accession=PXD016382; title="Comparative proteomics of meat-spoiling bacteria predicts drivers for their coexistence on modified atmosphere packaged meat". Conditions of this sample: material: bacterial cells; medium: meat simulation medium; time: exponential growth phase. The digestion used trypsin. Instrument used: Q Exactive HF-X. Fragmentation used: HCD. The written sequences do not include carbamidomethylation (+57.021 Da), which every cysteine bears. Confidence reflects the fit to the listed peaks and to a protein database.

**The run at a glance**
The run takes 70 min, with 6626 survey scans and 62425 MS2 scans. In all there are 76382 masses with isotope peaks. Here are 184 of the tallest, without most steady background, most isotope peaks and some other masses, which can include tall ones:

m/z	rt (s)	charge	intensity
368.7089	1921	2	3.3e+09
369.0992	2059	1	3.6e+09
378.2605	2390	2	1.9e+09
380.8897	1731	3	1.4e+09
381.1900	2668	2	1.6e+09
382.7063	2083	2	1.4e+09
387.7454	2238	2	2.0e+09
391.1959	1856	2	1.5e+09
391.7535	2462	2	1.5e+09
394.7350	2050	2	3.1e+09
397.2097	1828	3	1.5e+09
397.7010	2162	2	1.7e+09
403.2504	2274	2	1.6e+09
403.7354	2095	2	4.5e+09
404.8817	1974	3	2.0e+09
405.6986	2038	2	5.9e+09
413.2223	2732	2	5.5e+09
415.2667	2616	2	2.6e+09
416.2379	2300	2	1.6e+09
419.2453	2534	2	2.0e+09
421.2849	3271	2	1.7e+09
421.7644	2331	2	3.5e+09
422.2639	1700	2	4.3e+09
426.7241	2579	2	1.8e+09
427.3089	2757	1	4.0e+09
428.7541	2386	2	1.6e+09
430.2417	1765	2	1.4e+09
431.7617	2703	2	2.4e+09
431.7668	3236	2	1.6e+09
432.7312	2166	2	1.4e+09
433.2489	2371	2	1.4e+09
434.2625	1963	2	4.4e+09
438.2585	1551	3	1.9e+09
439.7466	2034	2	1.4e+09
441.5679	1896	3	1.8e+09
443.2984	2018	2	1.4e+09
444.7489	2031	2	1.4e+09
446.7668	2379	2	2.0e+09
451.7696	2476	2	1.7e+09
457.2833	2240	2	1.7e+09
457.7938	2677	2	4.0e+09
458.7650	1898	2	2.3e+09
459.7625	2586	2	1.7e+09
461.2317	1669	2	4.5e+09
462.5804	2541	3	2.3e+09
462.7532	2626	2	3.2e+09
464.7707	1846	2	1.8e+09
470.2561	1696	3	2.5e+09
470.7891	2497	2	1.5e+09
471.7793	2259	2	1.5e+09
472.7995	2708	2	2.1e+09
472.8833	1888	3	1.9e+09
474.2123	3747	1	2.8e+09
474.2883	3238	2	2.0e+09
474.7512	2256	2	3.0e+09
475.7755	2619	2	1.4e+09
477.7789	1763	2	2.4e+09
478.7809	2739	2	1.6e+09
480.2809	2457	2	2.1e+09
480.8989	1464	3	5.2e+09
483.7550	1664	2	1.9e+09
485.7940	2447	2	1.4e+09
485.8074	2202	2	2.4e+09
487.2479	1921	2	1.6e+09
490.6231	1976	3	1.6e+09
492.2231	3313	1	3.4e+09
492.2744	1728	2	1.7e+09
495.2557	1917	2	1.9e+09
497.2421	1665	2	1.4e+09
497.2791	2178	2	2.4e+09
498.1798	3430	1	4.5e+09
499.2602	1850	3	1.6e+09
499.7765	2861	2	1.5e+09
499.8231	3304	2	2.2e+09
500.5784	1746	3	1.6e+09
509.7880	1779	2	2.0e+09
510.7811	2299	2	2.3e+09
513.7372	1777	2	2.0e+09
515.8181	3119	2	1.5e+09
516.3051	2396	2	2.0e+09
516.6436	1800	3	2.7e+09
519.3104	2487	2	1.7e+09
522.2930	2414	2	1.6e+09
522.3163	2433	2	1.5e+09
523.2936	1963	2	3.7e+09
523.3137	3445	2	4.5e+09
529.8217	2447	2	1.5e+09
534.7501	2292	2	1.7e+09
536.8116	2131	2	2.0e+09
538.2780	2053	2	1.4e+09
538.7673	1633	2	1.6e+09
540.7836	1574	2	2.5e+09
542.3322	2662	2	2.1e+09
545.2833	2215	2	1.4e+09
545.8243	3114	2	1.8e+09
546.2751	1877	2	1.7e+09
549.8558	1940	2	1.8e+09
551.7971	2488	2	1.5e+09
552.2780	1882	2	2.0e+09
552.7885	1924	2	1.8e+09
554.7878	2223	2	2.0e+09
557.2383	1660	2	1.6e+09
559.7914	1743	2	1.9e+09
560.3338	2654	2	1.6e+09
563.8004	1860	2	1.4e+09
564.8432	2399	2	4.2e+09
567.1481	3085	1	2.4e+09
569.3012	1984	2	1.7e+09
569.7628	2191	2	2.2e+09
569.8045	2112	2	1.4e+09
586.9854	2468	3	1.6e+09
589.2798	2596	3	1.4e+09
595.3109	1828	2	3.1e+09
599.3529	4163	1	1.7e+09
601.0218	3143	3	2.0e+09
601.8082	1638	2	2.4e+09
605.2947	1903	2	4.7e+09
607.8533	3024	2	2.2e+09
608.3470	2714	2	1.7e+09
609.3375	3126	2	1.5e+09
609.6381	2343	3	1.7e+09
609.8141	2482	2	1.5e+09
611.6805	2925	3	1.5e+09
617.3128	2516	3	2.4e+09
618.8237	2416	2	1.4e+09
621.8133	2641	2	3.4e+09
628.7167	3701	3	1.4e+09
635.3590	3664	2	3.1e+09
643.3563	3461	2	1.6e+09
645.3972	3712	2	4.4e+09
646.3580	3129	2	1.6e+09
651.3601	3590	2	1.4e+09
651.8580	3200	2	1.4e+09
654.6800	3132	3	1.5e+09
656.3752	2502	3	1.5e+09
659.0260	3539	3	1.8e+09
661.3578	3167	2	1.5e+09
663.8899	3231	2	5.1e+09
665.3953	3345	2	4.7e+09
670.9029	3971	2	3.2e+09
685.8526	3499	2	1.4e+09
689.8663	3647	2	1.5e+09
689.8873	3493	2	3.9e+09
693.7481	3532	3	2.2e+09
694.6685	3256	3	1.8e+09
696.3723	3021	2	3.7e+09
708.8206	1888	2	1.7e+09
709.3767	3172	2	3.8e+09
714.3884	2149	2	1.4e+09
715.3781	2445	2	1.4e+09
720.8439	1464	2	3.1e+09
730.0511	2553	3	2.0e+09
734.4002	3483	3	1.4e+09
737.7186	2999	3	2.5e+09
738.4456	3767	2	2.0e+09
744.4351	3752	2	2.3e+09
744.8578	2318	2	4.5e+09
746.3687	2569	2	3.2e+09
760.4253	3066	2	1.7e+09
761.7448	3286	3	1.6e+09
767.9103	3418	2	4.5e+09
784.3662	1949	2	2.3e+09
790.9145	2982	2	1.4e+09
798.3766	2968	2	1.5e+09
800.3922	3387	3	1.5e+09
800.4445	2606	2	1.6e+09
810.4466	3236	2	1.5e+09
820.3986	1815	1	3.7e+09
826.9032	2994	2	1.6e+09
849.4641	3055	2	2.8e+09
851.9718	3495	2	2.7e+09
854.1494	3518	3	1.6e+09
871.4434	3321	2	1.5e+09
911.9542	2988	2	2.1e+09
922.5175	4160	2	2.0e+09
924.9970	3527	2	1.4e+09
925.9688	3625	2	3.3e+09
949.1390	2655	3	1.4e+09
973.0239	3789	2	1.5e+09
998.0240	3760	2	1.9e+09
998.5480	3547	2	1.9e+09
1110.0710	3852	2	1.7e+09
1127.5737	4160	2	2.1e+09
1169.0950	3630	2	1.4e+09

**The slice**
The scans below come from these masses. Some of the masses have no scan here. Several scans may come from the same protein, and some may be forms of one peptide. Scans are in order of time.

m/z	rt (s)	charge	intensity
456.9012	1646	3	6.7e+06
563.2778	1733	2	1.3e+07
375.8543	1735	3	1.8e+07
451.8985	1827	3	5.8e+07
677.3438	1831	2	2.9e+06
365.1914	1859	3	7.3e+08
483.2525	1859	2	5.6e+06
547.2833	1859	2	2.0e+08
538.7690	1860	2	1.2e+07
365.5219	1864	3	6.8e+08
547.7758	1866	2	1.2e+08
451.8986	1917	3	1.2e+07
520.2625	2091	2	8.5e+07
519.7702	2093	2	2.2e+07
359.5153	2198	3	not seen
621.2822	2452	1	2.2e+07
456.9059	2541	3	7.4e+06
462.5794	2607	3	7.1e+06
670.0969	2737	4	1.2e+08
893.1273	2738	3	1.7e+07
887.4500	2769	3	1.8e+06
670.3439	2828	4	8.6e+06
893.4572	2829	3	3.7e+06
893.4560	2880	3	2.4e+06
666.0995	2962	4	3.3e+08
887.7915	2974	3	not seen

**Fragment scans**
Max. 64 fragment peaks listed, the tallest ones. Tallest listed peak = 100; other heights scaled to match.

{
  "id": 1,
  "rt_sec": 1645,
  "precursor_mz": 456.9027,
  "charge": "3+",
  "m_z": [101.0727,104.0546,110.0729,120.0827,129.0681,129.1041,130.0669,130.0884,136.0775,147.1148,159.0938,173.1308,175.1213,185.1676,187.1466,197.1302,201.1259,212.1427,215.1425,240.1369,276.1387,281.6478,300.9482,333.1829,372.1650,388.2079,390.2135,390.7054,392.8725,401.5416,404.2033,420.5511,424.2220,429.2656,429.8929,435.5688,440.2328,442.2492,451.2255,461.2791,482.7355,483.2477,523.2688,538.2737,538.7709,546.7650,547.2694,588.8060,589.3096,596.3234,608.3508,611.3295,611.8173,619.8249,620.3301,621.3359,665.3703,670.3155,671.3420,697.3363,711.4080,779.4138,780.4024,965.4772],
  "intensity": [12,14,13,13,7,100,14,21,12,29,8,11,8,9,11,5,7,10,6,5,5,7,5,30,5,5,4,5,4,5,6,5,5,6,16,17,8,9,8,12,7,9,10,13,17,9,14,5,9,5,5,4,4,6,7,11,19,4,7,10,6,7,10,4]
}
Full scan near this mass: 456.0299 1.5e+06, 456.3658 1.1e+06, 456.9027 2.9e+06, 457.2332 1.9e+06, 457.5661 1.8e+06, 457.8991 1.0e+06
Best hit: M[+15.9949]KQWNGFKGEK (confident)
Fragment assignments: imm Q = 101.0727, imm M = 104.0546, imm F = 120.0827, y1-H2O = 129.1041, y2-NH3++ = 130.0669, y1-NH3 = 130.0884, y1 = 147.1148, imm W = 159.0938, b2-CH4SO = 212.1427, b2 = 276.1387, y3 = 333.1829, b6-H2O++ = 372.1650, y7++ = 390.2135, b3 = 404.2033, precursor-CH4SO+++ = 435.5688, precursor-NH3+++ = 451.2255, y4 = 461.2791, y8++ = 483.2477, y9-H2O++ = 538.2737, y9-NH3++ = 538.7709, b9++ = 547.2694, y5 = 608.3508, y10++ = 611.3295, y6 = 665.3703, y7 = 779.4138, y8 = 965.4772

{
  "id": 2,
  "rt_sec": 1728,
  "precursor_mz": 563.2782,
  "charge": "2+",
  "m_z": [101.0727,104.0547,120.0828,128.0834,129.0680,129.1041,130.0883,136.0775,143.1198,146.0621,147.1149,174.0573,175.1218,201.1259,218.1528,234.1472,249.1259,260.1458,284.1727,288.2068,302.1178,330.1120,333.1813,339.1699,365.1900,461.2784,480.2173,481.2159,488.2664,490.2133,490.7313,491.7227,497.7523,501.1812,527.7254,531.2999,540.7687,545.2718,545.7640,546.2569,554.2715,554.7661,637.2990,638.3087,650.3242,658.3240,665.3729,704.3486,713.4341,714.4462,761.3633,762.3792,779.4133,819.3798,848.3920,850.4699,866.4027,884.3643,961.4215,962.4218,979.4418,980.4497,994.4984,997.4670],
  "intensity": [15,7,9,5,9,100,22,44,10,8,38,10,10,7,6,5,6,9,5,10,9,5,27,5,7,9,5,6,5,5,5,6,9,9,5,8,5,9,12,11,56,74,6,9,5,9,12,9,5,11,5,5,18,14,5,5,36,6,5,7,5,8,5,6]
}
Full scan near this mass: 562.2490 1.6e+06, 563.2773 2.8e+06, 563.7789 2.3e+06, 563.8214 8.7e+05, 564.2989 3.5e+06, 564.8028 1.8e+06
Compared with scan 1, this peptide measures about 243.14 Da lighter. Recurring here: that scan's y1, y3, y4, y6 and y7.
Best hit: QW[+31.9898]NGFKGEK (probable)
Fragment assignments: a1 = 101.0727, imm F = 120.0828, y1-H2O = 129.1041, y1-NH3 = 130.0883, y1 = 147.1149, b2-NH3 = 330.1120, y3 = 333.1813, y4 = 461.2784, b8-H2O++ = 481.2159, y8-NH3++ = 490.7313, b4-NH3 = 501.1812, precursor-H2O++ = 554.2715, precursor-NH3++ = 554.7661, y6 = 665.3729, y7-NH3 = 762.3792, y7 = 779.4133, b8-H2O = 961.4215, b8-NH3 = 962.4218, b8 = 979.4418, y8-NH3 = 980.4497

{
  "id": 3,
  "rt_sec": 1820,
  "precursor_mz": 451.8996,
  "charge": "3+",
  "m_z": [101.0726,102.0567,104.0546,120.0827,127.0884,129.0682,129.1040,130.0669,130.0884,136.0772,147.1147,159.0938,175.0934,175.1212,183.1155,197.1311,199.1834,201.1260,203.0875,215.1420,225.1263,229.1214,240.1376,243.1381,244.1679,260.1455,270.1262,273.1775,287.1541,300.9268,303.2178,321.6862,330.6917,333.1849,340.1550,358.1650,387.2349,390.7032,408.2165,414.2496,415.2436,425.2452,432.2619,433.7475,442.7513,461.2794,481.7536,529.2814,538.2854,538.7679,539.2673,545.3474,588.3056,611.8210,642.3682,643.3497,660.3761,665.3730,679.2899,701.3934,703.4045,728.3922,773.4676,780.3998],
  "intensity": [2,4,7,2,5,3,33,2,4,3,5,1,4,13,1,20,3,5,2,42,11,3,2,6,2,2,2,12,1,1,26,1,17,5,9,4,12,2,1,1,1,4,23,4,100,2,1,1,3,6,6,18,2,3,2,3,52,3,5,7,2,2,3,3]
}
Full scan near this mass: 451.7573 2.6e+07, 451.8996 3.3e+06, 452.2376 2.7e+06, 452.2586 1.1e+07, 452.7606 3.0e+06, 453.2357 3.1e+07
Compared with scan 1, this peptide measures about 15.01 Da lighter. Recurring here: that scan's y1, y4 and y6.
Best hit: MKQWN[+0.9840]GFKGEK (likely)
Fragment assignments: imm Q = 101.0726, imm E = 102.0567, imm M = 104.0546, imm F = 120.0827, y1-H2O = 129.1040, y2-NH3++ = 130.0669, y1-NH3 = 130.0884, y1 = 147.1147, imm W = 159.0938, b2 = 260.1455, y6++ = 333.1849, y7++ = 390.7032, y10+++ = 408.2165, y4 = 461.2794, y9-H2O++ = 538.7679, y9-NH3++ = 539.2673, y10++ = 611.8210, y6 = 665.3730, y7 = 780.3998

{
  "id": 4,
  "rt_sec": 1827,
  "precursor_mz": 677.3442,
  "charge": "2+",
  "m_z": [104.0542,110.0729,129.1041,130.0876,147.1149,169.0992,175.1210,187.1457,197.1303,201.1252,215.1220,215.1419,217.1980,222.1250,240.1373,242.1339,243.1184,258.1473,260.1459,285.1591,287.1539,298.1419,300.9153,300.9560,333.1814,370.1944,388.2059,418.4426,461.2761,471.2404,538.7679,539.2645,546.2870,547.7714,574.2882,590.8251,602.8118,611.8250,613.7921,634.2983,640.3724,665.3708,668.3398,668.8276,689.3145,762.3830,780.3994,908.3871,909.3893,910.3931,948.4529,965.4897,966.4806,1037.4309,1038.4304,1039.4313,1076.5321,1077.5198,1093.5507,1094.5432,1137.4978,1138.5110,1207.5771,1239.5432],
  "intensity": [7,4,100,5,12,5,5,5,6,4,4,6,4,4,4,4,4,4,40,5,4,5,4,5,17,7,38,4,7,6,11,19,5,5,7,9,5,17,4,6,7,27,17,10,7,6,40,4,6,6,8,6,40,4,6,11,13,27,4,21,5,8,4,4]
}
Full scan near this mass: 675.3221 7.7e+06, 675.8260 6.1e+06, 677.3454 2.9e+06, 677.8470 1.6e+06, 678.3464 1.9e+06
Against scan 1, the neutral mass is about 15.01 Da lighter. Recurring here: scan 1's y1, y3, y4 and y6.
Best hit: MKQWN[+0.9840]GFKGEK (confident)
Fragment assignments: imm M = 104.0542, y1-H2O = 129.1041, y1-NH3 = 130.0876, y1 = 147.1149, b2-H2O = 242.1339, b2-NH3 = 243.1184, y2-H2O = 258.1473, b2 = 260.1459, y3 = 333.1814, b3-H2O = 370.1944, b3 = 388.2059, y4 = 461.2761, y9-H2O++ = 538.7679, y9-NH3++ = 539.2645, y9++ = 547.7714, b4 = 574.2882, y10-H2O++ = 602.8118, y10++ = 611.8250, y6 = 665.3708, precursor-H2O++ = 668.3398, precursor-NH3++ = 668.8276, b5 = 689.3145, y7-H2O = 762.3830, y7 = 780.3994, y8 = 966.4806, y9-H2O = 1076.5321, y9-NH3 = 1077.5198, y9 = 1094.5432, b10 = 1207.5771

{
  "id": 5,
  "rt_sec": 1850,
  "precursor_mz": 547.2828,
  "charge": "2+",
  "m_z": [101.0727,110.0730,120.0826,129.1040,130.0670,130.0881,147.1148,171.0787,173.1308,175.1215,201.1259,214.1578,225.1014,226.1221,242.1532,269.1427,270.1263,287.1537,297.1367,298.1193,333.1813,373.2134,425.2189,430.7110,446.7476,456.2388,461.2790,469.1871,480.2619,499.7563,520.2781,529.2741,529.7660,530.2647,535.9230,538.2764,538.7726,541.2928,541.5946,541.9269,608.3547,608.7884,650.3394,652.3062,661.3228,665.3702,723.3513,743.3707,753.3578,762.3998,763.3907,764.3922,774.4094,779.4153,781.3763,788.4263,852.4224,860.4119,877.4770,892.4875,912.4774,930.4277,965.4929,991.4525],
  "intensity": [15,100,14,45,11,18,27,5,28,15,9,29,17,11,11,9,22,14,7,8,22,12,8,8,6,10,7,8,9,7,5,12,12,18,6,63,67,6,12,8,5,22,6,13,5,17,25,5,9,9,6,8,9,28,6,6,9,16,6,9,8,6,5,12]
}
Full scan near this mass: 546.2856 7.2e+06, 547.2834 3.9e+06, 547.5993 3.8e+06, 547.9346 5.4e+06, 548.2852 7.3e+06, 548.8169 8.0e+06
Relative to scan 2, the neutral mass is about 31.99 Da lighter. Shared peaks include that scan's y1, y3, y4, y6 and y7.
Best hit: QWNGFKGEK (confident)
Fragment assignments: a1 = 101.0727, imm F = 120.0826, y1-H2O = 129.1040, y1-NH3 = 130.0881, y1 = 147.1148, a2 = 287.1537, b2-H2O = 297.1367, b2-NH3 = 298.1193, y3 = 333.1813, y4 = 461.2790, b4-NH3 = 469.1871, precursor-H2O++ = 538.2764, precursor-NH3++ = 538.7726, y5 = 608.3547, y6 = 665.3702, b6-H2O = 743.3707, y7 = 779.4153, b8-NH3 = 930.4277, y8 = 965.4929

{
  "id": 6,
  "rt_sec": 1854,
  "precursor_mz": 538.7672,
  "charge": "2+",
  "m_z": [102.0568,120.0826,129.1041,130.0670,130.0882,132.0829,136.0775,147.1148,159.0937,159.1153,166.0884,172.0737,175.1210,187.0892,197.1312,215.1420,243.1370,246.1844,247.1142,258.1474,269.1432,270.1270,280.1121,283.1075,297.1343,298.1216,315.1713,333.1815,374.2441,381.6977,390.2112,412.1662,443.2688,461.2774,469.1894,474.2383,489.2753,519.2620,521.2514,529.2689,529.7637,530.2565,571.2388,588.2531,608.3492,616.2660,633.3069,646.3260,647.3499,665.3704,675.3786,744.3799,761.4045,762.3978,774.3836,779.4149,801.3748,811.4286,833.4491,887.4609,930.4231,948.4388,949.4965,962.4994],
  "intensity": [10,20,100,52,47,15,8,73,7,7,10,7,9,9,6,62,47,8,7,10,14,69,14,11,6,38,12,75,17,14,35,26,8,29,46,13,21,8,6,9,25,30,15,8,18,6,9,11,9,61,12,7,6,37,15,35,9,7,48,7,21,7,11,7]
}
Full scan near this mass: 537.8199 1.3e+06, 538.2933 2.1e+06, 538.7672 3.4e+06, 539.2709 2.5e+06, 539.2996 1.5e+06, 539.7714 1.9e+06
Compared with scan 5, this peptide measures about 17.03 Da lighter. Shared peaks include that scan's y1, y3, y4, y5, y6 and y7.
Best hit: [-17.0265]-QWNGFKGEK (confident)
Fragment assignments: imm E = 102.0568, imm F = 120.0826, y1-H2O = 129.1041, y1-NH3 = 130.0882, y1 = 147.1148, imm W = 159.0937, NG internal = 172.0737, y2-H2O = 258.1474, a2 = 270.1270, b2-H2O = 280.1121, b2 = 298.1216, y3-H2O = 315.1713, y3 = 333.1815, y7-NH3++ = 381.6977, y7++ = 390.2112, b3 = 412.1662, y4-H2O = 443.2688, y4 = 461.2774, b4 = 469.1894, precursor-H2O++ = 529.7637, precursor-NH3++ = 530.2565, y5 = 608.3492, b5 = 616.2660, y6 = 665.3704, y7-H2O = 761.4045, y7 = 779.4149, b7 = 801.3748, b8 = 930.4231

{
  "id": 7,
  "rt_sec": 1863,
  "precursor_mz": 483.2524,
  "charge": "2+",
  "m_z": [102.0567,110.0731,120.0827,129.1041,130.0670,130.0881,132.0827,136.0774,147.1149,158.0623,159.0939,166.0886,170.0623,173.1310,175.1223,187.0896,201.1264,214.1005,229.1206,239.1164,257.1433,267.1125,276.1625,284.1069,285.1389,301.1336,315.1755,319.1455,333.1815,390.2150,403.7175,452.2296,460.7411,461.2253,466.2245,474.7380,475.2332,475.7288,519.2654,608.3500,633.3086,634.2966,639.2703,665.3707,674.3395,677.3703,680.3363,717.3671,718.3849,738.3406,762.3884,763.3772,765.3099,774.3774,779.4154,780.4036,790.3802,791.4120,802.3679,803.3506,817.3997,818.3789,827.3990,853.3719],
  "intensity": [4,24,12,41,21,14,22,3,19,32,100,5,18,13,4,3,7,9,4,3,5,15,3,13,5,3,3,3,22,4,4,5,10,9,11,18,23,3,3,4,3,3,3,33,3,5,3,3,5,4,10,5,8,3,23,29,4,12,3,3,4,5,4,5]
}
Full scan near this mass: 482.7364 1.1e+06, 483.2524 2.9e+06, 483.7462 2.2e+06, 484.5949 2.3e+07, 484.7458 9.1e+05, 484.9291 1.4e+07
Against scan 5, this peptide measures about 128.06 Da lighter. The two peak together, so the shorter may have broken off the longer in the ion source. Recurring here: that scan's y1, y3, y5, y6 and y7.
Best hit: WNGFKGEK (confident)
Fragment assignments: imm E = 102.0567, imm F = 120.0827, y1-H2O = 129.1041, y1-NH3 = 130.0881, y1 = 147.1149, imm W = 159.0939, y2 = 276.1625, b2-NH3 = 284.1069, b2 = 301.1336, NGF internal = 319.1455, y3 = 333.1815, y7++ = 390.2150, precursor-NH3++ = 474.7380, y5 = 608.3500, y6 = 665.3707, y7-NH3 = 762.3884, y7 = 779.4154, b7-NH3 = 802.3679

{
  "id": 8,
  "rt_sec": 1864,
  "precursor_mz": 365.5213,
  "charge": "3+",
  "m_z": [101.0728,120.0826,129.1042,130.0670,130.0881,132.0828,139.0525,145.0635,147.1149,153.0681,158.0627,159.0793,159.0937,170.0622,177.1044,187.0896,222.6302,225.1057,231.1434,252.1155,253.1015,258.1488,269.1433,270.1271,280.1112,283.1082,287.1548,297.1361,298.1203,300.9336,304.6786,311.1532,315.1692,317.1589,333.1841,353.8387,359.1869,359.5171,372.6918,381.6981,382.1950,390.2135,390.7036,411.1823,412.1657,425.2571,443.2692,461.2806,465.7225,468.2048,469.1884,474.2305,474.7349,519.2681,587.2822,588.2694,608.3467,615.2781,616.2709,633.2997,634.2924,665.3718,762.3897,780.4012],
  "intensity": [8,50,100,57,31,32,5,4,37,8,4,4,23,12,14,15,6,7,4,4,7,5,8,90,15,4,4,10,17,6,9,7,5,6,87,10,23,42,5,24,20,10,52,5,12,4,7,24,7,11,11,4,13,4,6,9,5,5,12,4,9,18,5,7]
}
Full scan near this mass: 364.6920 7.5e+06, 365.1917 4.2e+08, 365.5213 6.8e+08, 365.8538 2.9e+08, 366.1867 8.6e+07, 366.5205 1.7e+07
Best hit: QWNGFKGEK isolated at M+1 (likely) or QWN[+0.9840]GFKGEK (unlikely)
Fragment assignments (best match): a1 = 101.0728, imm F = 120.0826, y1-H2O = 129.1042, y1-NH3 = 130.0881, y1 = 147.1149, imm W = 159.0937, y4-NH3++ = 222.6302, y4++ = 231.1434, y2-H2O = 258.1488, a2 = 287.1548, b2-H2O = 297.1361, b2-NH3 = 298.1203, y5++ = 304.6786, y3-H2O = 315.1692, y3 = 333.1841, precursor-H2O+++ = 359.1869, precursor-NH3+++ = 359.5171, y7-NH3++ = 381.6981, y7++ = 390.2135, b3-H2O = 411.1823, b3-NH3 = 412.1657, y4-H2O = 443.2692, y4 = 461.2806, b4-H2O = 468.2048, b4-NH3 = 469.1884, b8++ = 474.2305, y8-NH3++ = 474.7349, y5 = 608.3467, b5-H2O = 615.2781, y6 = 665.3718, y7-NH3 = 762.3897

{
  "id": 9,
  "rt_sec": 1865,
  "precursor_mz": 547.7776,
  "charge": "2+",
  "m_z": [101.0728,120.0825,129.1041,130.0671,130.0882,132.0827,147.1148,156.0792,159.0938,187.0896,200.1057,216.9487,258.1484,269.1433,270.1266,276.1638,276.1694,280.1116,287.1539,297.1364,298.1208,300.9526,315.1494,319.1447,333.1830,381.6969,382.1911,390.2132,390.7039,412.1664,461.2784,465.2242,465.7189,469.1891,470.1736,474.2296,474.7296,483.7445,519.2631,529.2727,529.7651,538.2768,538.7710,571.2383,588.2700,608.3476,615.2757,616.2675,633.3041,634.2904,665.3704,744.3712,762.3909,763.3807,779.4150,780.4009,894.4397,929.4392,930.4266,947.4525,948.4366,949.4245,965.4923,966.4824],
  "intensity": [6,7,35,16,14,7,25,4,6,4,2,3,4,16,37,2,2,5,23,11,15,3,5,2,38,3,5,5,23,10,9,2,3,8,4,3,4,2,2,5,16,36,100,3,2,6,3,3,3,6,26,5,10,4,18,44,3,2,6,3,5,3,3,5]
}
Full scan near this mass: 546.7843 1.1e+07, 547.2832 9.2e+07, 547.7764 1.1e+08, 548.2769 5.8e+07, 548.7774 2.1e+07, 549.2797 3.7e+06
Relative to scan 5, this peptide measures about 0.99 Da heavier. The peaks in common include scan 5's y1, y3, y4, y5 and y6. Shifted by that mass: scan 5's y7 to 780.4009, y8 to 966.4824.
Best hit: QWN[+0.9840]GFKGEK (confident)
Fragment assignments: a1 = 101.0728, imm F = 120.0825, y1-H2O = 129.1041, y1-NH3 = 130.0882, y1 = 147.1148, imm W = 159.0938, y2-H2O = 258.1484, a2 = 287.1539, b2-H2O = 297.1364, b2-NH3 = 298.1208, b2 = 315.1494, y3 = 333.1830, y7-H2O++ = 381.6969, y7-NH3++ = 382.1911, y7++ = 390.7039, b3-H2O = 412.1664, y4 = 461.2784, b8-H2O++ = 465.7189, b4-H2O = 469.1891, b4-NH3 = 470.1736, y8++ = 483.7445, precursor-H2O++ = 538.7710, y5 = 608.3476, y6 = 665.3704, y7-H2O = 762.3909, y7 = 780.4009, b8-H2O = 930.4266, b8 = 948.4366, y8 = 966.4824

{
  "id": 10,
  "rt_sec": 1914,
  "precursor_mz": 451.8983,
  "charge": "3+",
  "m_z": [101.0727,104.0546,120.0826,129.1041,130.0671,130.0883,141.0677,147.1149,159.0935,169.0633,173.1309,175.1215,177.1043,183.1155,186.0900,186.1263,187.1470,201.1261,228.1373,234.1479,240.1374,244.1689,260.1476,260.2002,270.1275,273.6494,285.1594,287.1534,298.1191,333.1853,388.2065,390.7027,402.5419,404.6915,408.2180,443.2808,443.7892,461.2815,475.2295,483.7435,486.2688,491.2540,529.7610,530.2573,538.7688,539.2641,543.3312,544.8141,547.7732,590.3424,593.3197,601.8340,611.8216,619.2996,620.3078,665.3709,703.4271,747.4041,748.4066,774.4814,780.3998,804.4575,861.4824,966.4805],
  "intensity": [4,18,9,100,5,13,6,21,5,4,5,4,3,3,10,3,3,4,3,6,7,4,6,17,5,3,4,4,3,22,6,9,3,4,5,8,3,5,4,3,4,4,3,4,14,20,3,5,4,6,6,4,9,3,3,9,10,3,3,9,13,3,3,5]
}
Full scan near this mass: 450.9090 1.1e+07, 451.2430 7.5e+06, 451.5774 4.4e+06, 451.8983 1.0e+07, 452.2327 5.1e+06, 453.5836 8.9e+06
Same neutral mass as scan 4, in a different charge state. Shared peaks include scan 4's b3, y1, y4, y6, y7, y8, y9++ and y10++.
Best hit: MKQWN[+0.9840]GFKGEK (confident)
Fragment assignments: imm Q = 101.0727, imm M = 104.0546, imm F = 120.0826, y1-H2O = 129.1041, y1-NH3 = 130.0883, y1 = 147.1149, imm W = 159.0935, KG internal = 186.1263, b2 = 260.1476, y6++ = 333.1853, b3 = 388.2065, y7++ = 390.7027, y10+++ = 408.2180, y4 = 461.2815, y8-NH3++ = 475.2295, y8++ = 483.7435, y9-H2O++ = 538.7688, y9-NH3++ = 539.2641, y9++ = 547.7732, y5-H2O = 590.3424, y10++ = 611.8216, y6 = 665.3709, y7 = 780.3998, y8 = 966.4805

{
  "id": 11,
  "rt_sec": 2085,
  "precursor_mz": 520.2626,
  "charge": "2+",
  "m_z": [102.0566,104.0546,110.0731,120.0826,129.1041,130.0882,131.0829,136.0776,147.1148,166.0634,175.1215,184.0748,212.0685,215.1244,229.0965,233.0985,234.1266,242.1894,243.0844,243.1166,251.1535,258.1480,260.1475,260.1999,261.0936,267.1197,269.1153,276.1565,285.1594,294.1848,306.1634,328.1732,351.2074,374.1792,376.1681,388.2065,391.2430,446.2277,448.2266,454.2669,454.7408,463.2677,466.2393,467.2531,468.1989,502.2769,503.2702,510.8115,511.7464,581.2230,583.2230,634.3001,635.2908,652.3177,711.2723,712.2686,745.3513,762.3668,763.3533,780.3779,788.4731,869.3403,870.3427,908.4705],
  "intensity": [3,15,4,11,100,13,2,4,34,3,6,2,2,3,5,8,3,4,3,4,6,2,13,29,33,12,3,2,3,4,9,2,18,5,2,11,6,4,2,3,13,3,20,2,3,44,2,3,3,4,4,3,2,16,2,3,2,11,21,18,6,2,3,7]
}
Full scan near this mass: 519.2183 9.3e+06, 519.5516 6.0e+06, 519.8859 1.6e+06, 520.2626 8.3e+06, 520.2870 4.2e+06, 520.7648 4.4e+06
Relative to scan 10, the neutral mass is about 314.16 Da lighter. Recurring here: scan 10's b2, b3 and y1. Moved by the same mass, divided by the ion's charge: scan 10's y6 to 351.2074 (y3 here), y7 to 466.2393 (y4 here), y8 to 652.3177 (y5 here), y10++ to 454.7408 (y7++ here).
Best hit: MKQWN[+0.9840]GFK (confident)
Fragment assignments: imm M = 104.0546, imm F = 120.0826, y1-H2O = 129.1041, y1-NH3 = 130.0882, y1 = 147.1148, b2-NH3 = 243.1166, b2 = 260.1475, y2 = 294.1848, y3 = 351.2074, b3 = 388.2065, y7-NH3++ = 446.2277, y4-H2O = 448.2266, y7++ = 454.7408, y4 = 466.2393, precursor-NH3++ = 511.7464, y5-NH3 = 635.2908, y5 = 652.3177, y6-NH3 = 763.3533, y6 = 780.3779, y7 = 908.4705

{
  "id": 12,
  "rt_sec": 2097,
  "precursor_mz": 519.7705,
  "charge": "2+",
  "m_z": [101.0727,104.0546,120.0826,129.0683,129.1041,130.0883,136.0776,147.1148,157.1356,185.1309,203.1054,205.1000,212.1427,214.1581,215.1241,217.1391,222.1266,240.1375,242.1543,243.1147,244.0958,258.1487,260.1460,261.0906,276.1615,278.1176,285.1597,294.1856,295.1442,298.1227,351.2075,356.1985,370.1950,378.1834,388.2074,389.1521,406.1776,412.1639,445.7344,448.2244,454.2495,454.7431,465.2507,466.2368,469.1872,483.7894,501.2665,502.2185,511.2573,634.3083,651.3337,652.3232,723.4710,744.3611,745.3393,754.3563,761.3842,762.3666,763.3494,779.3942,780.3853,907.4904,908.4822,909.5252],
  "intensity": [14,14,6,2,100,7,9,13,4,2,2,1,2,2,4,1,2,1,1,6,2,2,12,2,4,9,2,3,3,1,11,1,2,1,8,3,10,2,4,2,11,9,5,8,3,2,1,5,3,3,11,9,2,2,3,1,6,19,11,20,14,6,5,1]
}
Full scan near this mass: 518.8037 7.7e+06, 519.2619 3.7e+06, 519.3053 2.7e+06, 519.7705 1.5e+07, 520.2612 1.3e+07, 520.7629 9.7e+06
Relative to scan 11, the neutral mass is about 0.98 Da lighter. Recurring here: scan 11's b2, b3, y1, y2 and y3. Moved by the same mass, divided by the ion's charge: scan 11's y4 to 465.2507, y5 to 651.3337, y6 to 779.3942, y7 to 907.4904, y7++ to 454.2495.
Best hit: MKQWNGFK (confident)
Fragment assignments: imm Q = 101.0727, imm M = 104.0546, imm F = 120.0826, y1-H2O = 129.1041, y1-NH3 = 130.0883, y1 = 147.1148, b2 = 260.1460, y2 = 294.1856, y3 = 351.2075, b3-H2O = 370.1950, b3 = 388.2074, y7-NH3++ = 445.7344, y4-NH3 = 448.2244, y7++ = 454.2495, y4 = 465.2507, precursor-NH3++ = 511.2573, y5-NH3 = 634.3083, y5 = 651.3337, y6-NH3 = 762.3666, y6 = 779.3942, y7 = 907.4904

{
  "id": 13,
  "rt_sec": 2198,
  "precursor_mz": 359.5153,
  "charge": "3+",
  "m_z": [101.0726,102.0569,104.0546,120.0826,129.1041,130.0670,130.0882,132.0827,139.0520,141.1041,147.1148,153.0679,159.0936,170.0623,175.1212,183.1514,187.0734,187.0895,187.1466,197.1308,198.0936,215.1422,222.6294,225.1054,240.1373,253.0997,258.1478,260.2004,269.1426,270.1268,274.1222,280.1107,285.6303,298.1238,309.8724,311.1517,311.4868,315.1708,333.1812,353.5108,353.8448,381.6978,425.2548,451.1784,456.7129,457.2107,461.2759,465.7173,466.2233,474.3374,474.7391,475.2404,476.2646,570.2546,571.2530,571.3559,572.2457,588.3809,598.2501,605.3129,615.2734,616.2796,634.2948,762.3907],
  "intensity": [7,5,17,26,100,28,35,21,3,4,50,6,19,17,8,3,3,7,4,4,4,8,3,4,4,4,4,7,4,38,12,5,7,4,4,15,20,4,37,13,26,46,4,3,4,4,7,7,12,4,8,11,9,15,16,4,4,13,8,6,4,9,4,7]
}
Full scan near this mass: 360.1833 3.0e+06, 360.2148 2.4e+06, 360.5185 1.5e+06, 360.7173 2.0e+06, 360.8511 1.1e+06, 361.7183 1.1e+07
The same neutral mass as scan 6, in a different charge state, but 6 min later. Shared peaks include scan 6's b2, y1, y3 and y4.
Best hit: [-17.0265]-QWNGFKGEK (confident)
Fragment assignments: imm Q = 101.0726, imm E = 102.0569, imm F = 120.0826, y1-H2O = 129.1041, y2-NH3++ = 130.0670, y1-NH3 = 130.0882, y1 = 147.1148, imm W = 159.0936, GE internal = 187.0734, y4-NH3++ = 222.6294, y2-H2O = 258.1478, a2 = 270.1268, b2-H2O = 280.1107, b2 = 298.1238, y3-H2O = 315.1708, y3 = 333.1812, precursor-H2O+++ = 353.5108, precursor-NH3+++ = 353.8448, y7-NH3++ = 381.6978, b4-H2O = 451.1784, b8-H2O++ = 456.7129, b8-NH3++ = 457.2107, y4 = 461.2759, b8++ = 465.7173, y8-NH3++ = 474.7391, b5-H2O = 598.2501, y7-NH3 = 762.3907

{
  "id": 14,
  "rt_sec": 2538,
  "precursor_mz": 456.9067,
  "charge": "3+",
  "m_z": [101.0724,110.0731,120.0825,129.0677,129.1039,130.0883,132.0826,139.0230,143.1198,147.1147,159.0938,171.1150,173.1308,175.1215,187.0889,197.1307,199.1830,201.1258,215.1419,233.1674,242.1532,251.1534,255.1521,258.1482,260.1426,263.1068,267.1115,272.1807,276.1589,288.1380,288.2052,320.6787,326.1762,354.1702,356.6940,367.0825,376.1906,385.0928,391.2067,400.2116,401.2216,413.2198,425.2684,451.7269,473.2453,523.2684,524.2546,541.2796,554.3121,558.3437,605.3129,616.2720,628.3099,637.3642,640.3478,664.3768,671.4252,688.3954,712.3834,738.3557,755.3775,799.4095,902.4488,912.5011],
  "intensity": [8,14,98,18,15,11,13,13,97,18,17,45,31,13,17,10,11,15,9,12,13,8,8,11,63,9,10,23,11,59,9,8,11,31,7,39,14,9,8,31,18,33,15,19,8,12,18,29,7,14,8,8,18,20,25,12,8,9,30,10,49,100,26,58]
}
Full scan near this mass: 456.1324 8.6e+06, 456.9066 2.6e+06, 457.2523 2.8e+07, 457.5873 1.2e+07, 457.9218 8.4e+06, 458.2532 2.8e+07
Best hit: LQ[-17.0265]ELFDVQHEK (unlikely)
Fragment assignments: imm Q = 101.0724, imm H = 110.0731, imm F = 120.0825, y1-H2O = 129.1039, y1-NH3 = 130.0883, y1 = 147.1147, a2 = 197.1307, y2-H2O = 258.1482, y2 = 276.1589, y5++ = 320.6787, a3 = 326.1762, b3 = 354.1702, LFD internal = 376.1906, y3 = 413.2198, y7++ = 451.7269, y4-H2O = 523.2684, y4-NH3 = 524.2546, y4 = 541.2796, y10++ = 628.3099, y5 = 640.3478, y6-NH3 = 738.3557, y6 = 755.3775, y7 = 902.4488

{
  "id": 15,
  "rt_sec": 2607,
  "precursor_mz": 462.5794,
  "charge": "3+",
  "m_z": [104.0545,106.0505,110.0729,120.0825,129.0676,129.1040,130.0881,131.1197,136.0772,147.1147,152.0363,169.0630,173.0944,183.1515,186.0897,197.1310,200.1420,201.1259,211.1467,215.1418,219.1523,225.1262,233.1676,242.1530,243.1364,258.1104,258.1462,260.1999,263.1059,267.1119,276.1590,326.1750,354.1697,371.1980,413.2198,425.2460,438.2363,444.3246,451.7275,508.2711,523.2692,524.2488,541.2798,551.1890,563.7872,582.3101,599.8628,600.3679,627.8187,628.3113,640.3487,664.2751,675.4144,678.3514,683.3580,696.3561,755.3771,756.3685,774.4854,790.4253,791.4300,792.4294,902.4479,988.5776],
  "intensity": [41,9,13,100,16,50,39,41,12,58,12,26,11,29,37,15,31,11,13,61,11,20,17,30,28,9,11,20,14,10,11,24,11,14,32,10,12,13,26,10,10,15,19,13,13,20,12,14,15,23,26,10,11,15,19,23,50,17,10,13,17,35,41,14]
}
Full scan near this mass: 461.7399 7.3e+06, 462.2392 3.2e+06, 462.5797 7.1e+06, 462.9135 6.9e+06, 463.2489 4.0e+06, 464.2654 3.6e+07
Best hit: LQELFDVQHEK (confident)
Fragment assignments: imm H = 110.0729, imm F = 120.0825, y1-H2O = 129.1040, y1-NH3 = 130.0881, y1 = 147.1147, EL-CO internal = 215.1418, b2-NH3 = 225.1262, b2 = 242.1530, EL internal = 243.1364, QE internal = 258.1104, y2-H2O = 258.1462, FD internal = 263.1059, HE internal = 267.1119, y2 = 276.1590, b3-NH3 = 354.1697, b3 = 371.1980, y3 = 413.2198, y7++ = 451.7275, y8++ = 508.2711, y4-H2O = 523.2692, y4-NH3 = 524.2488, y4 = 541.2798, y9-H2O++ = 563.7872, y10-H2O++ = 627.8187, y10-NH3++ = 628.3113, y5 = 640.3487, y6 = 755.3771, y7 = 902.4479

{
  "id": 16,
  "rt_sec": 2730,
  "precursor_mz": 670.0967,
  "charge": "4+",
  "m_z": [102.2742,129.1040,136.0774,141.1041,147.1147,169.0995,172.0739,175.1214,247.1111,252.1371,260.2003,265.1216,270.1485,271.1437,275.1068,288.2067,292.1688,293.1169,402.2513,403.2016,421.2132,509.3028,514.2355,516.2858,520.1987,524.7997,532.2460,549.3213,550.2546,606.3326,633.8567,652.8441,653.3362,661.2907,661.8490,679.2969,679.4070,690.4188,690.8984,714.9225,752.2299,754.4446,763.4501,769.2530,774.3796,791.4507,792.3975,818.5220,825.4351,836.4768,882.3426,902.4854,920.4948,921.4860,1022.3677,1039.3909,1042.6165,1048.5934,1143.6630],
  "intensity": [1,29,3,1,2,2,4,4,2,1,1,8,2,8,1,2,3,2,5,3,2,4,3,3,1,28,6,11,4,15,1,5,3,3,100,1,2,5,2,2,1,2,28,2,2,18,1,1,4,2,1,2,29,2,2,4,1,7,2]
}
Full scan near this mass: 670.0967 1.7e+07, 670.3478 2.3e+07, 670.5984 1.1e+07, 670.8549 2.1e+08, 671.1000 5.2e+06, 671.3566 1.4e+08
Best hit: NGVYDM[+15.9949]DNNIPATITSHKPGYLIK (confident)
Fragment assignments: y1-H2O = 129.1040, imm Y = 136.0774, y1 = 147.1147, b2 = 172.0739, y2 = 260.2003, b3 = 271.1437, y14+++ = 509.3028, y12++ = 679.4070, y13++ = 714.9225, y14-H2O++ = 754.4446, y14++ = 763.4501, y7 = 818.5220, b9-NH3 = 1022.3677, b9 = 1039.3909, y9 = 1042.6165, y10 = 1143.6630
Probably mixed in: EYKEELFNLR [z=2] - y1 = 175.1214, y2 = 288.2067, b2 = 293.1169, y3 = 402.2513, b3 = 421.2132, y4 = 549.3213, b4 = 550.2546, b5 = 679.2969, y6 = 791.4507, y7 = 920.4948, y8 = 1048.5934

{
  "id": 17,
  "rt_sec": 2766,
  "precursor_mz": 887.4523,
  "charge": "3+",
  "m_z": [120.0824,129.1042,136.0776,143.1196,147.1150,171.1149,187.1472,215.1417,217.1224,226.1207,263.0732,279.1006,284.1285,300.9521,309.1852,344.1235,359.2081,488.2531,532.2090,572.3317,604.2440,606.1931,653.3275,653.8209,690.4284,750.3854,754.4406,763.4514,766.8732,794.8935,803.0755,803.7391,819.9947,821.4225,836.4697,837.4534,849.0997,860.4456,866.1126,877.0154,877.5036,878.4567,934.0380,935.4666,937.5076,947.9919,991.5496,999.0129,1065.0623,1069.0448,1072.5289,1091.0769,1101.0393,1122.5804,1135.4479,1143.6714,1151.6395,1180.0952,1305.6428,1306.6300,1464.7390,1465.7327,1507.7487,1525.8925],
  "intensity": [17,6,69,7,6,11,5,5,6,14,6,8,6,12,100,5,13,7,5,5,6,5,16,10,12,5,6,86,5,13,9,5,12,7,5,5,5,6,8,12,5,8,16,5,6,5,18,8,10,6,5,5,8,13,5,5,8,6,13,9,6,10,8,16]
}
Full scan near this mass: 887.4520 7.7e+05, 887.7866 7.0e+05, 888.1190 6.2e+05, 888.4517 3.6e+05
Best hit: N[-17.0265]GVYDM[+15.9949]DNNIPATITSHKPGYLIK (unlikely)
Fragment assignments: y1-H2O = 129.1042, imm Y = 136.0776, y1 = 147.1150, y3++ = 187.1472, TI internal = 215.1417, a3 = 226.1207, DM[+15.9949] internal = 263.0732, YD internal = 279.1006, DNN internal = 344.1235, b5 = 532.2090, y10++ = 572.3317, y6 = 690.4284, y14-H2O++ = 754.4406, y14++ = 763.4514, y21+++ = 803.0755, y15++ = 819.9947, precursor-CH4SO+++ = 866.1126, y16++ = 877.0154, y17++ = 934.0380, y18++ = 991.5496, y19++ = 1065.0623, y20++ = 1122.5804, b10 = 1135.4479, y10 = 1143.6714, y14 = 1525.8925

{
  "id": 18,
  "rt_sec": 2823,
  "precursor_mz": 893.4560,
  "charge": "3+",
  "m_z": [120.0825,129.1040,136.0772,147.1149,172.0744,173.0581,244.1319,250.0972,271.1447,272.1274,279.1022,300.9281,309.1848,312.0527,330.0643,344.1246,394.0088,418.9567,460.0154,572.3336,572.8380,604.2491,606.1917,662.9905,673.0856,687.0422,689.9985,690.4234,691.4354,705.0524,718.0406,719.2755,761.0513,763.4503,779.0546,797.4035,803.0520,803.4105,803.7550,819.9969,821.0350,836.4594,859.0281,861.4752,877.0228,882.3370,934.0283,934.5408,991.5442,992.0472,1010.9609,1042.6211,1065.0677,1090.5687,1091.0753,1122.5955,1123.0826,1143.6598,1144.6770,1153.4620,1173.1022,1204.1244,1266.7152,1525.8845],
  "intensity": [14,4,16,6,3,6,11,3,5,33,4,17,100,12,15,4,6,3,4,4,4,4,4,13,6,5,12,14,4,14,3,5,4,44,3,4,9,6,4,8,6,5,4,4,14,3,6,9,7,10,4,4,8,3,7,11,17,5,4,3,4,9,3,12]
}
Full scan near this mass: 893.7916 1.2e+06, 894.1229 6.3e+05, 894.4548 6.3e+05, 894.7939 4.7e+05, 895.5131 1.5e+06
Compared with scan 16, this peptide measures about 0.99 Da heavier. Shared peaks include that scan's y1, y9, y10 and y14++. Shifted by that mass: that scan's b2 to 173.0581, b3 to 272.1274.
Best hit: N[+0.9840]GVYDM[+15.9949]DNNIPATITSHKPGYLIK (probable)
Fragment assignments: y1-H2O = 129.1040, imm Y = 136.0772, y1 = 147.1149, b2 = 173.0581, a3 = 244.1319, b3 = 272.1274, DNN internal = 344.1246, y10++ = 572.3336, y10++ isotope = 572.8380, y6 = 690.4234, y14++ = 763.4503, y15++ = 819.9969, y16++ = 877.0228, y17++ = 934.0283, y18++ = 991.5442, y18++ isotope = 992.0472, y9 = 1042.6211, y19++ = 1065.0677, y20++ = 1122.5955, y10 = 1143.6598, b10 = 1153.4620, y21++ = 1204.1244, y14 = 1525.8845

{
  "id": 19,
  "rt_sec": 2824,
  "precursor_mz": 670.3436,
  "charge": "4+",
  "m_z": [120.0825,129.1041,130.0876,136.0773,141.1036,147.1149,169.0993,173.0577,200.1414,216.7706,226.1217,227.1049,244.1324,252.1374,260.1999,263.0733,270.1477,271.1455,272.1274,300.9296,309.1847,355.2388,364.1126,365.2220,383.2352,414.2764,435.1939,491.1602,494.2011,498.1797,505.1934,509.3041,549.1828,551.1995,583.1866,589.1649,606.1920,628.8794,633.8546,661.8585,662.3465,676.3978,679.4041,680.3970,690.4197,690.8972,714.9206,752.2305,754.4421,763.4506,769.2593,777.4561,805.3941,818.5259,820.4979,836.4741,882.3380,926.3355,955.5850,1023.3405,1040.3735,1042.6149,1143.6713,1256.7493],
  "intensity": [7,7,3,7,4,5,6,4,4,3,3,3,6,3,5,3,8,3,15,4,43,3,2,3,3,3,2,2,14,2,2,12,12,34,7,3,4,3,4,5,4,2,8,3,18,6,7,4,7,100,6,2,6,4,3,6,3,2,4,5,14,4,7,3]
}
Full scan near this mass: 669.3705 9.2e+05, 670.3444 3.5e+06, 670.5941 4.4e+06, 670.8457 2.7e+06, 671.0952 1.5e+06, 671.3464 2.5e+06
The same neutral mass as scan 18, at another charge and at about the same time. Recurring here: scan 18's b2, b3, y1, y6, y9, y10 and y14++.
Best hit: N[+0.9840]GVYDM[+15.9949]DNNIPATITSHKPGYLIK (confident)
Fragment assignments: y1-H2O = 129.1041, y1-NH3 = 130.0876, imm Y = 136.0773, PA-CO internal = 141.1036, y1 = 147.1149, PA internal = 169.0993, b2 = 173.0577, a3 = 244.1324, PAT-H2O internal = 252.1374, y2 = 260.1999, DM[+15.9949] internal = 263.0733, PAT internal = 270.1477, b3 = 272.1274, IPAT internal = 383.2352, b4 = 435.1939, M[+15.9949]DNN internal = 491.1602, y14+++ = 509.3041, y11++ = 628.8794, y12++ = 679.4041, y6 = 690.4197, y13++ = 714.9206, y14-H2O++ = 754.4421, y14++ = 763.4506, y7 = 818.5259, b8 = 926.3355, y8 = 955.5850, b9-NH3 = 1023.3405, b9 = 1040.3735, y9 = 1042.6149, y10 = 1143.6713, y11 = 1256.7493

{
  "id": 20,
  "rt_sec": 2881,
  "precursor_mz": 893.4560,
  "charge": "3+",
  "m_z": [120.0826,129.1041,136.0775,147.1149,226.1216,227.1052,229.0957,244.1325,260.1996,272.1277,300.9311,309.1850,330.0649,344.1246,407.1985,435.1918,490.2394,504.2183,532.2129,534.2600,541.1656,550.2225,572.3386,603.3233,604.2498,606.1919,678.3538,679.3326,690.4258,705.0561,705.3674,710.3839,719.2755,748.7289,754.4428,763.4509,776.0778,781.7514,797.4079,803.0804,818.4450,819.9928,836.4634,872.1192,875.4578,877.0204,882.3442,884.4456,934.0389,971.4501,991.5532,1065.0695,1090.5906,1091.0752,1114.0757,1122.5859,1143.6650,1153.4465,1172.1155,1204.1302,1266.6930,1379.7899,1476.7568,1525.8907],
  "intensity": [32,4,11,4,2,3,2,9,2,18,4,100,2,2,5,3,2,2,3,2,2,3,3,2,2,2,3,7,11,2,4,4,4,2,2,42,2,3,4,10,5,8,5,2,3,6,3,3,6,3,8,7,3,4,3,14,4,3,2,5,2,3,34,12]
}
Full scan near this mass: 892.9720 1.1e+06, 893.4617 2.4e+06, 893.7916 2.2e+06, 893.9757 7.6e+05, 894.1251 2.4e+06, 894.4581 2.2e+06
Same precursor as scan 18. Recurring here: scan 18's y14++, y15++, y16++, y17++, y18++, y19++, y20++ and y21++.
Best hit: N[+0.9840]GVYDM[+15.9949]DNNIPATITSHKPGYLIK (confident)
Fragment assignments: y1-H2O = 129.1041, imm Y = 136.0775, y1 = 147.1149, a3 = 244.1325, y2 = 260.1996, b3 = 272.1277, DNN internal = 344.1246, a4 = 407.1985, b4 = 435.1918, b5-H2O = 532.2129, YDM[+15.9949]D internal = 541.1656, b5 = 550.2225, y10++ = 572.3386, y6 = 690.4258, y14-H2O++ = 754.4428, y14++ = 763.4509, y21+++ = 803.0804, y15++ = 819.9928, precursor-CH4SO+++ = 872.1192, y16++ = 877.0204, y17++ = 934.0389, y18++ = 991.5532, y19++ = 1065.0695, y20-CH4SO++ = 1090.5906, y20-NH3++ = 1114.0757, y20++ = 1122.5859, y10 = 1143.6650, y21-CH4SO++ = 1172.1155, y21++ = 1204.1302, y14 = 1525.8907

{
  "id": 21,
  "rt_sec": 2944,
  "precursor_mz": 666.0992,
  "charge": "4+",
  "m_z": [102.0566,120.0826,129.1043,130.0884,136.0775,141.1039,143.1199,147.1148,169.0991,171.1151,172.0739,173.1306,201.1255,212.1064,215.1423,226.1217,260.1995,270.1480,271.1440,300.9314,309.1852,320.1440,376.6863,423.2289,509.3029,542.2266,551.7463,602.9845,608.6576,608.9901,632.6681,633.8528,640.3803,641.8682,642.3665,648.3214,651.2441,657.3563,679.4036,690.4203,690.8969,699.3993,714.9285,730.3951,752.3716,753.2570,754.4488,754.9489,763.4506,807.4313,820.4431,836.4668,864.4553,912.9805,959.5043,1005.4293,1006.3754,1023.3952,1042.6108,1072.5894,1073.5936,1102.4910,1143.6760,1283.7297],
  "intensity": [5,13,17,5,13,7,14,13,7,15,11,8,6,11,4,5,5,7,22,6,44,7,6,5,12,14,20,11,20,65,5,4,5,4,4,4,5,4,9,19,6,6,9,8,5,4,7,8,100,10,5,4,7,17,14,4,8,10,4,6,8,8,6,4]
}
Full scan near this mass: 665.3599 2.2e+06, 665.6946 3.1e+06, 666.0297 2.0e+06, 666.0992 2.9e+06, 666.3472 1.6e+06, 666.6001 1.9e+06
Relative to scan 16, the neutral mass is about 15.99 Da lighter. The peaks in common include that scan's y1, y2, y9, y10, y12++, y13++, y14++ and y14+++. Shifted by that mass: that scan's b9 to 1023.3952.
Best hit: NGVYDMDNNIPATITSHKPGYLIK (probable)
Fragment assignments: y1-H2O = 129.1043, y1-NH3 = 130.0884, imm Y = 136.0775, y1 = 147.1148, b2 = 172.0739, y2 = 260.1995, PAT internal = 270.1480, b3 = 271.1440, y14+++ = 509.3029, y12++ = 679.4036, y6 = 690.4203, y13++ = 714.9285, y14-H2O++ = 754.4488, y14-H2O++ isotope = 754.9489, y14++ = 763.4506, b9-NH3 = 1006.3754, b9 = 1023.3952, y9 = 1042.6108, y10 = 1143.6760
Probably mixed in: VAPNSENPLLTQGHLFEK [z=3] - b2 = 171.1151, y3 = 423.2289, y6 = 730.3951, y8 = 959.5043, y9 = 1072.5894

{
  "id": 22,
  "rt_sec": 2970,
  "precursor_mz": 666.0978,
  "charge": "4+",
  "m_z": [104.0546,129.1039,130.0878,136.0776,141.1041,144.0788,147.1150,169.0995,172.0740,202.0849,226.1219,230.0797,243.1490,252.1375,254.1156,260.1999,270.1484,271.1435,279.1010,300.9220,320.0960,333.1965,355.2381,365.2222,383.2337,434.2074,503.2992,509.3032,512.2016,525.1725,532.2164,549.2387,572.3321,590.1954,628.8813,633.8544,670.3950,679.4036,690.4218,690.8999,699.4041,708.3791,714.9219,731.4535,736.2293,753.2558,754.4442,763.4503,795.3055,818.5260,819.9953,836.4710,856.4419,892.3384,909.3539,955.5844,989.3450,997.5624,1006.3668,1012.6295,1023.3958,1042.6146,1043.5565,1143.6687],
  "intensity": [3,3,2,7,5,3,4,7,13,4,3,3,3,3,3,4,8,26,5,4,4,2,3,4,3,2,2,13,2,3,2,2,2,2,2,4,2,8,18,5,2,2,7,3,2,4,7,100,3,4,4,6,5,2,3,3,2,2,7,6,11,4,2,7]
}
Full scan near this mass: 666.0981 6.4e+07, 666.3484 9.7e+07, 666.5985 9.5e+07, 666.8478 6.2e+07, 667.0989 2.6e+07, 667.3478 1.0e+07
The same precursor as scan 21 and at about the same time. Recurring here: that scan's y2, y6, y9, y10, y12++, y13++, y14++ and y14+++.
Best hit: NGVYDMDNNIPATITSHKPGYLIK (confident)
Fragment assignments: imm M = 104.0546, y1-H2O = 129.1039, y1-NH3 = 130.0878, imm Y = 136.0776, PA-CO internal = 141.1041, a2 = 144.0788, y1 = 147.1150, PA internal = 169.0995, b2 = 172.0740, DN-CO internal = 202.0849, DN internal = 230.0797, a3 = 243.1490, PAT-H2O internal = 252.1375, b3-NH3 = 254.1156, y2 = 260.1999, PAT internal = 270.1484, b3 = 271.1435, YD internal = 279.1010, IPAT internal = 383.2337, b4 = 434.2074, y14+++ = 509.3032, YDMD internal = 525.1725, b5-NH3 = 532.2164, b5 = 549.2387, y10++ = 572.3321, y11++ = 628.8813, y12-H2O++ = 670.3950, y12++ = 679.4036, y6 = 690.4218, y13++ = 714.9219, y14-H2O++ = 754.4442, y14++ = 763.4503, b7 = 795.3055, y7 = 818.5260, y15++ = 819.9953, b8 = 909.3539, y8 = 955.5844, b9-NH3 = 1006.3668, b9 = 1023.3958, y9 = 1042.6146, y10 = 1143.6687

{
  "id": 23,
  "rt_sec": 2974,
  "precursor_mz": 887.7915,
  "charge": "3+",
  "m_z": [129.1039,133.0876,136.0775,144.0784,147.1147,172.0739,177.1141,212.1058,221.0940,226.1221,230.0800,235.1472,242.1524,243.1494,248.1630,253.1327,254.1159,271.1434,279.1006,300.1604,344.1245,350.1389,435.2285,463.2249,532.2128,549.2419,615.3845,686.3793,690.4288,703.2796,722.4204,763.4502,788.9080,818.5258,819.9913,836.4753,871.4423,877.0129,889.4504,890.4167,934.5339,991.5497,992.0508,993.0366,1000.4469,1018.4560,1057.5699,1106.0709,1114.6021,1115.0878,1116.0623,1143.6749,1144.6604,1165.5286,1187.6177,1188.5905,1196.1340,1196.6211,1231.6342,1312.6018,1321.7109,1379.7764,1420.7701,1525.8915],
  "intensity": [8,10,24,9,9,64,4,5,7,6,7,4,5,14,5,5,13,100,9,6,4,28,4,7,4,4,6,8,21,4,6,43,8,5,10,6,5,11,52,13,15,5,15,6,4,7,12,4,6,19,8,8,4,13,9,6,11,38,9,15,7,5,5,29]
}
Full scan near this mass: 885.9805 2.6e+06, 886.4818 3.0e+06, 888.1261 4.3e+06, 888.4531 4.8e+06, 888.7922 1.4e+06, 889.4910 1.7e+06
Same neutral mass as scan 22, in a different charge state and at about the same time. Shared peaks include scan 22's b3, b5, y1, y6, y7, y10, y14++ and y15++.
Best hit: NGVYDMDNNIPATITSHKPGYLIK (probable)
Fragment assignments: y1-H2O = 129.1039, imm Y = 136.0775, a2 = 144.0784, y1 = 147.1147, b2 = 172.0739, DN internal = 230.0800, a3 = 243.1494, b3-H2O = 253.1327, b3-NH3 = 254.1159, b3 = 271.1434, YD internal = 279.1006, DNN internal = 344.1245, b5-NH3 = 532.2128, b5 = 549.2419, y6 = 690.4288, y14++ = 763.4502, y7 = 818.5258, y15++ = 819.9913, y16++ = 877.0129, y18++ = 991.5497, y20-NH3++ = 1106.0709, y10 = 1143.6749, y21-NH3++ = 1187.6177, y14 = 1525.8915
Probably mixed in: YGEIFFEPEYEHSK [z=2] - b2 = 221.0940, b3 = 350.1389, b4 = 463.2249, y8 = 1018.4560, y9 = 1165.5286, y10 = 1312.6018

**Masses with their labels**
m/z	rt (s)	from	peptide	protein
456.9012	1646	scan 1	M[+15.9949]KQWNGFKGEK	pflB
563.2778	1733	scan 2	QW[+31.9898]NGFKGEK	pflB
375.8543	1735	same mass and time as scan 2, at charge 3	QW[+31.9898]NGFKGEK	pflB
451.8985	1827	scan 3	MKQWN[+0.9840]GFKGEK (uncertain)	pflB, if the peptide is right
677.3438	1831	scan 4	MKQWN[+0.9840]GFKGEK	pflB
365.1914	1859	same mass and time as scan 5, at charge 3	QWNGFKGEK	pflB
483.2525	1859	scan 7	WNGFKGEK	pflB
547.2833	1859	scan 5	QWNGFKGEK	pflB
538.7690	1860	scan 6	[-17.0265]-QWNGFKGEK	pflB
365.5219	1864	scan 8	QWNGFKGEK isolated at M+1 (uncertain)	pflB
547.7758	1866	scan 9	QWN[+0.9840]GFKGEK	pflB
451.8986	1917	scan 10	MKQWN[+0.9840]GFKGEK	pflB
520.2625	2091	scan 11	MKQWN[+0.9840]GFK	pflB
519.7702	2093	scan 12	MKQWNGFK	pflB
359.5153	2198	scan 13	[-17.0265]-QWNGFKGEK	pflB
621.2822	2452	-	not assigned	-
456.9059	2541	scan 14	LQ[-17.0265]ELFDVQHEK (only a guess)	pflB, if the peptide is right
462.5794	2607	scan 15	LQELFDVQHEK	pflB
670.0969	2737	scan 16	NGVYDM[+15.9949]DNNIPATITSHKPGYLIK	pflB
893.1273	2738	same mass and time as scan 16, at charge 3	NGVYDM[+15.9949]DNNIPATITSHKPGYLIK	pflB
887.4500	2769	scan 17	N[-17.0265]GVYDM[+15.9949]DNNIPATITSHKPGYLIK (only a guess)	pflB, if the peptide is right
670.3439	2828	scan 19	N[+0.9840]GVYDM[+15.9949]DNNIPATITSHKPGYLIK	pflB
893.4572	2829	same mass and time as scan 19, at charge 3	N[+0.9840]GVYDM[+15.9949]DNNIPATITSHKPGYLIK	pflB
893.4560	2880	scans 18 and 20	N[+0.9840]GVYDM[+15.9949]DNNIPATITSHKPGYLIK	pflB
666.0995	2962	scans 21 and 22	NGVYDMDNNIPATITSHKPGYLIK	pflB
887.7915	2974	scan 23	NGVYDMDNNIPATITSHKPGYLIK	pflB

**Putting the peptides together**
- Scans 1, 2, 4, 5, 6, 7, 8, 9, 10, 11, 12, 13, 15, 16, 18, 19, 20, 21, 22 and 23: 6 peptides of Formate acetyltransferase (pflB, A0AAW9KBM5). These scans cover residues 1-11 and 50-84 of its 748 residues. Scans 3, 14 and 17 may belong here too.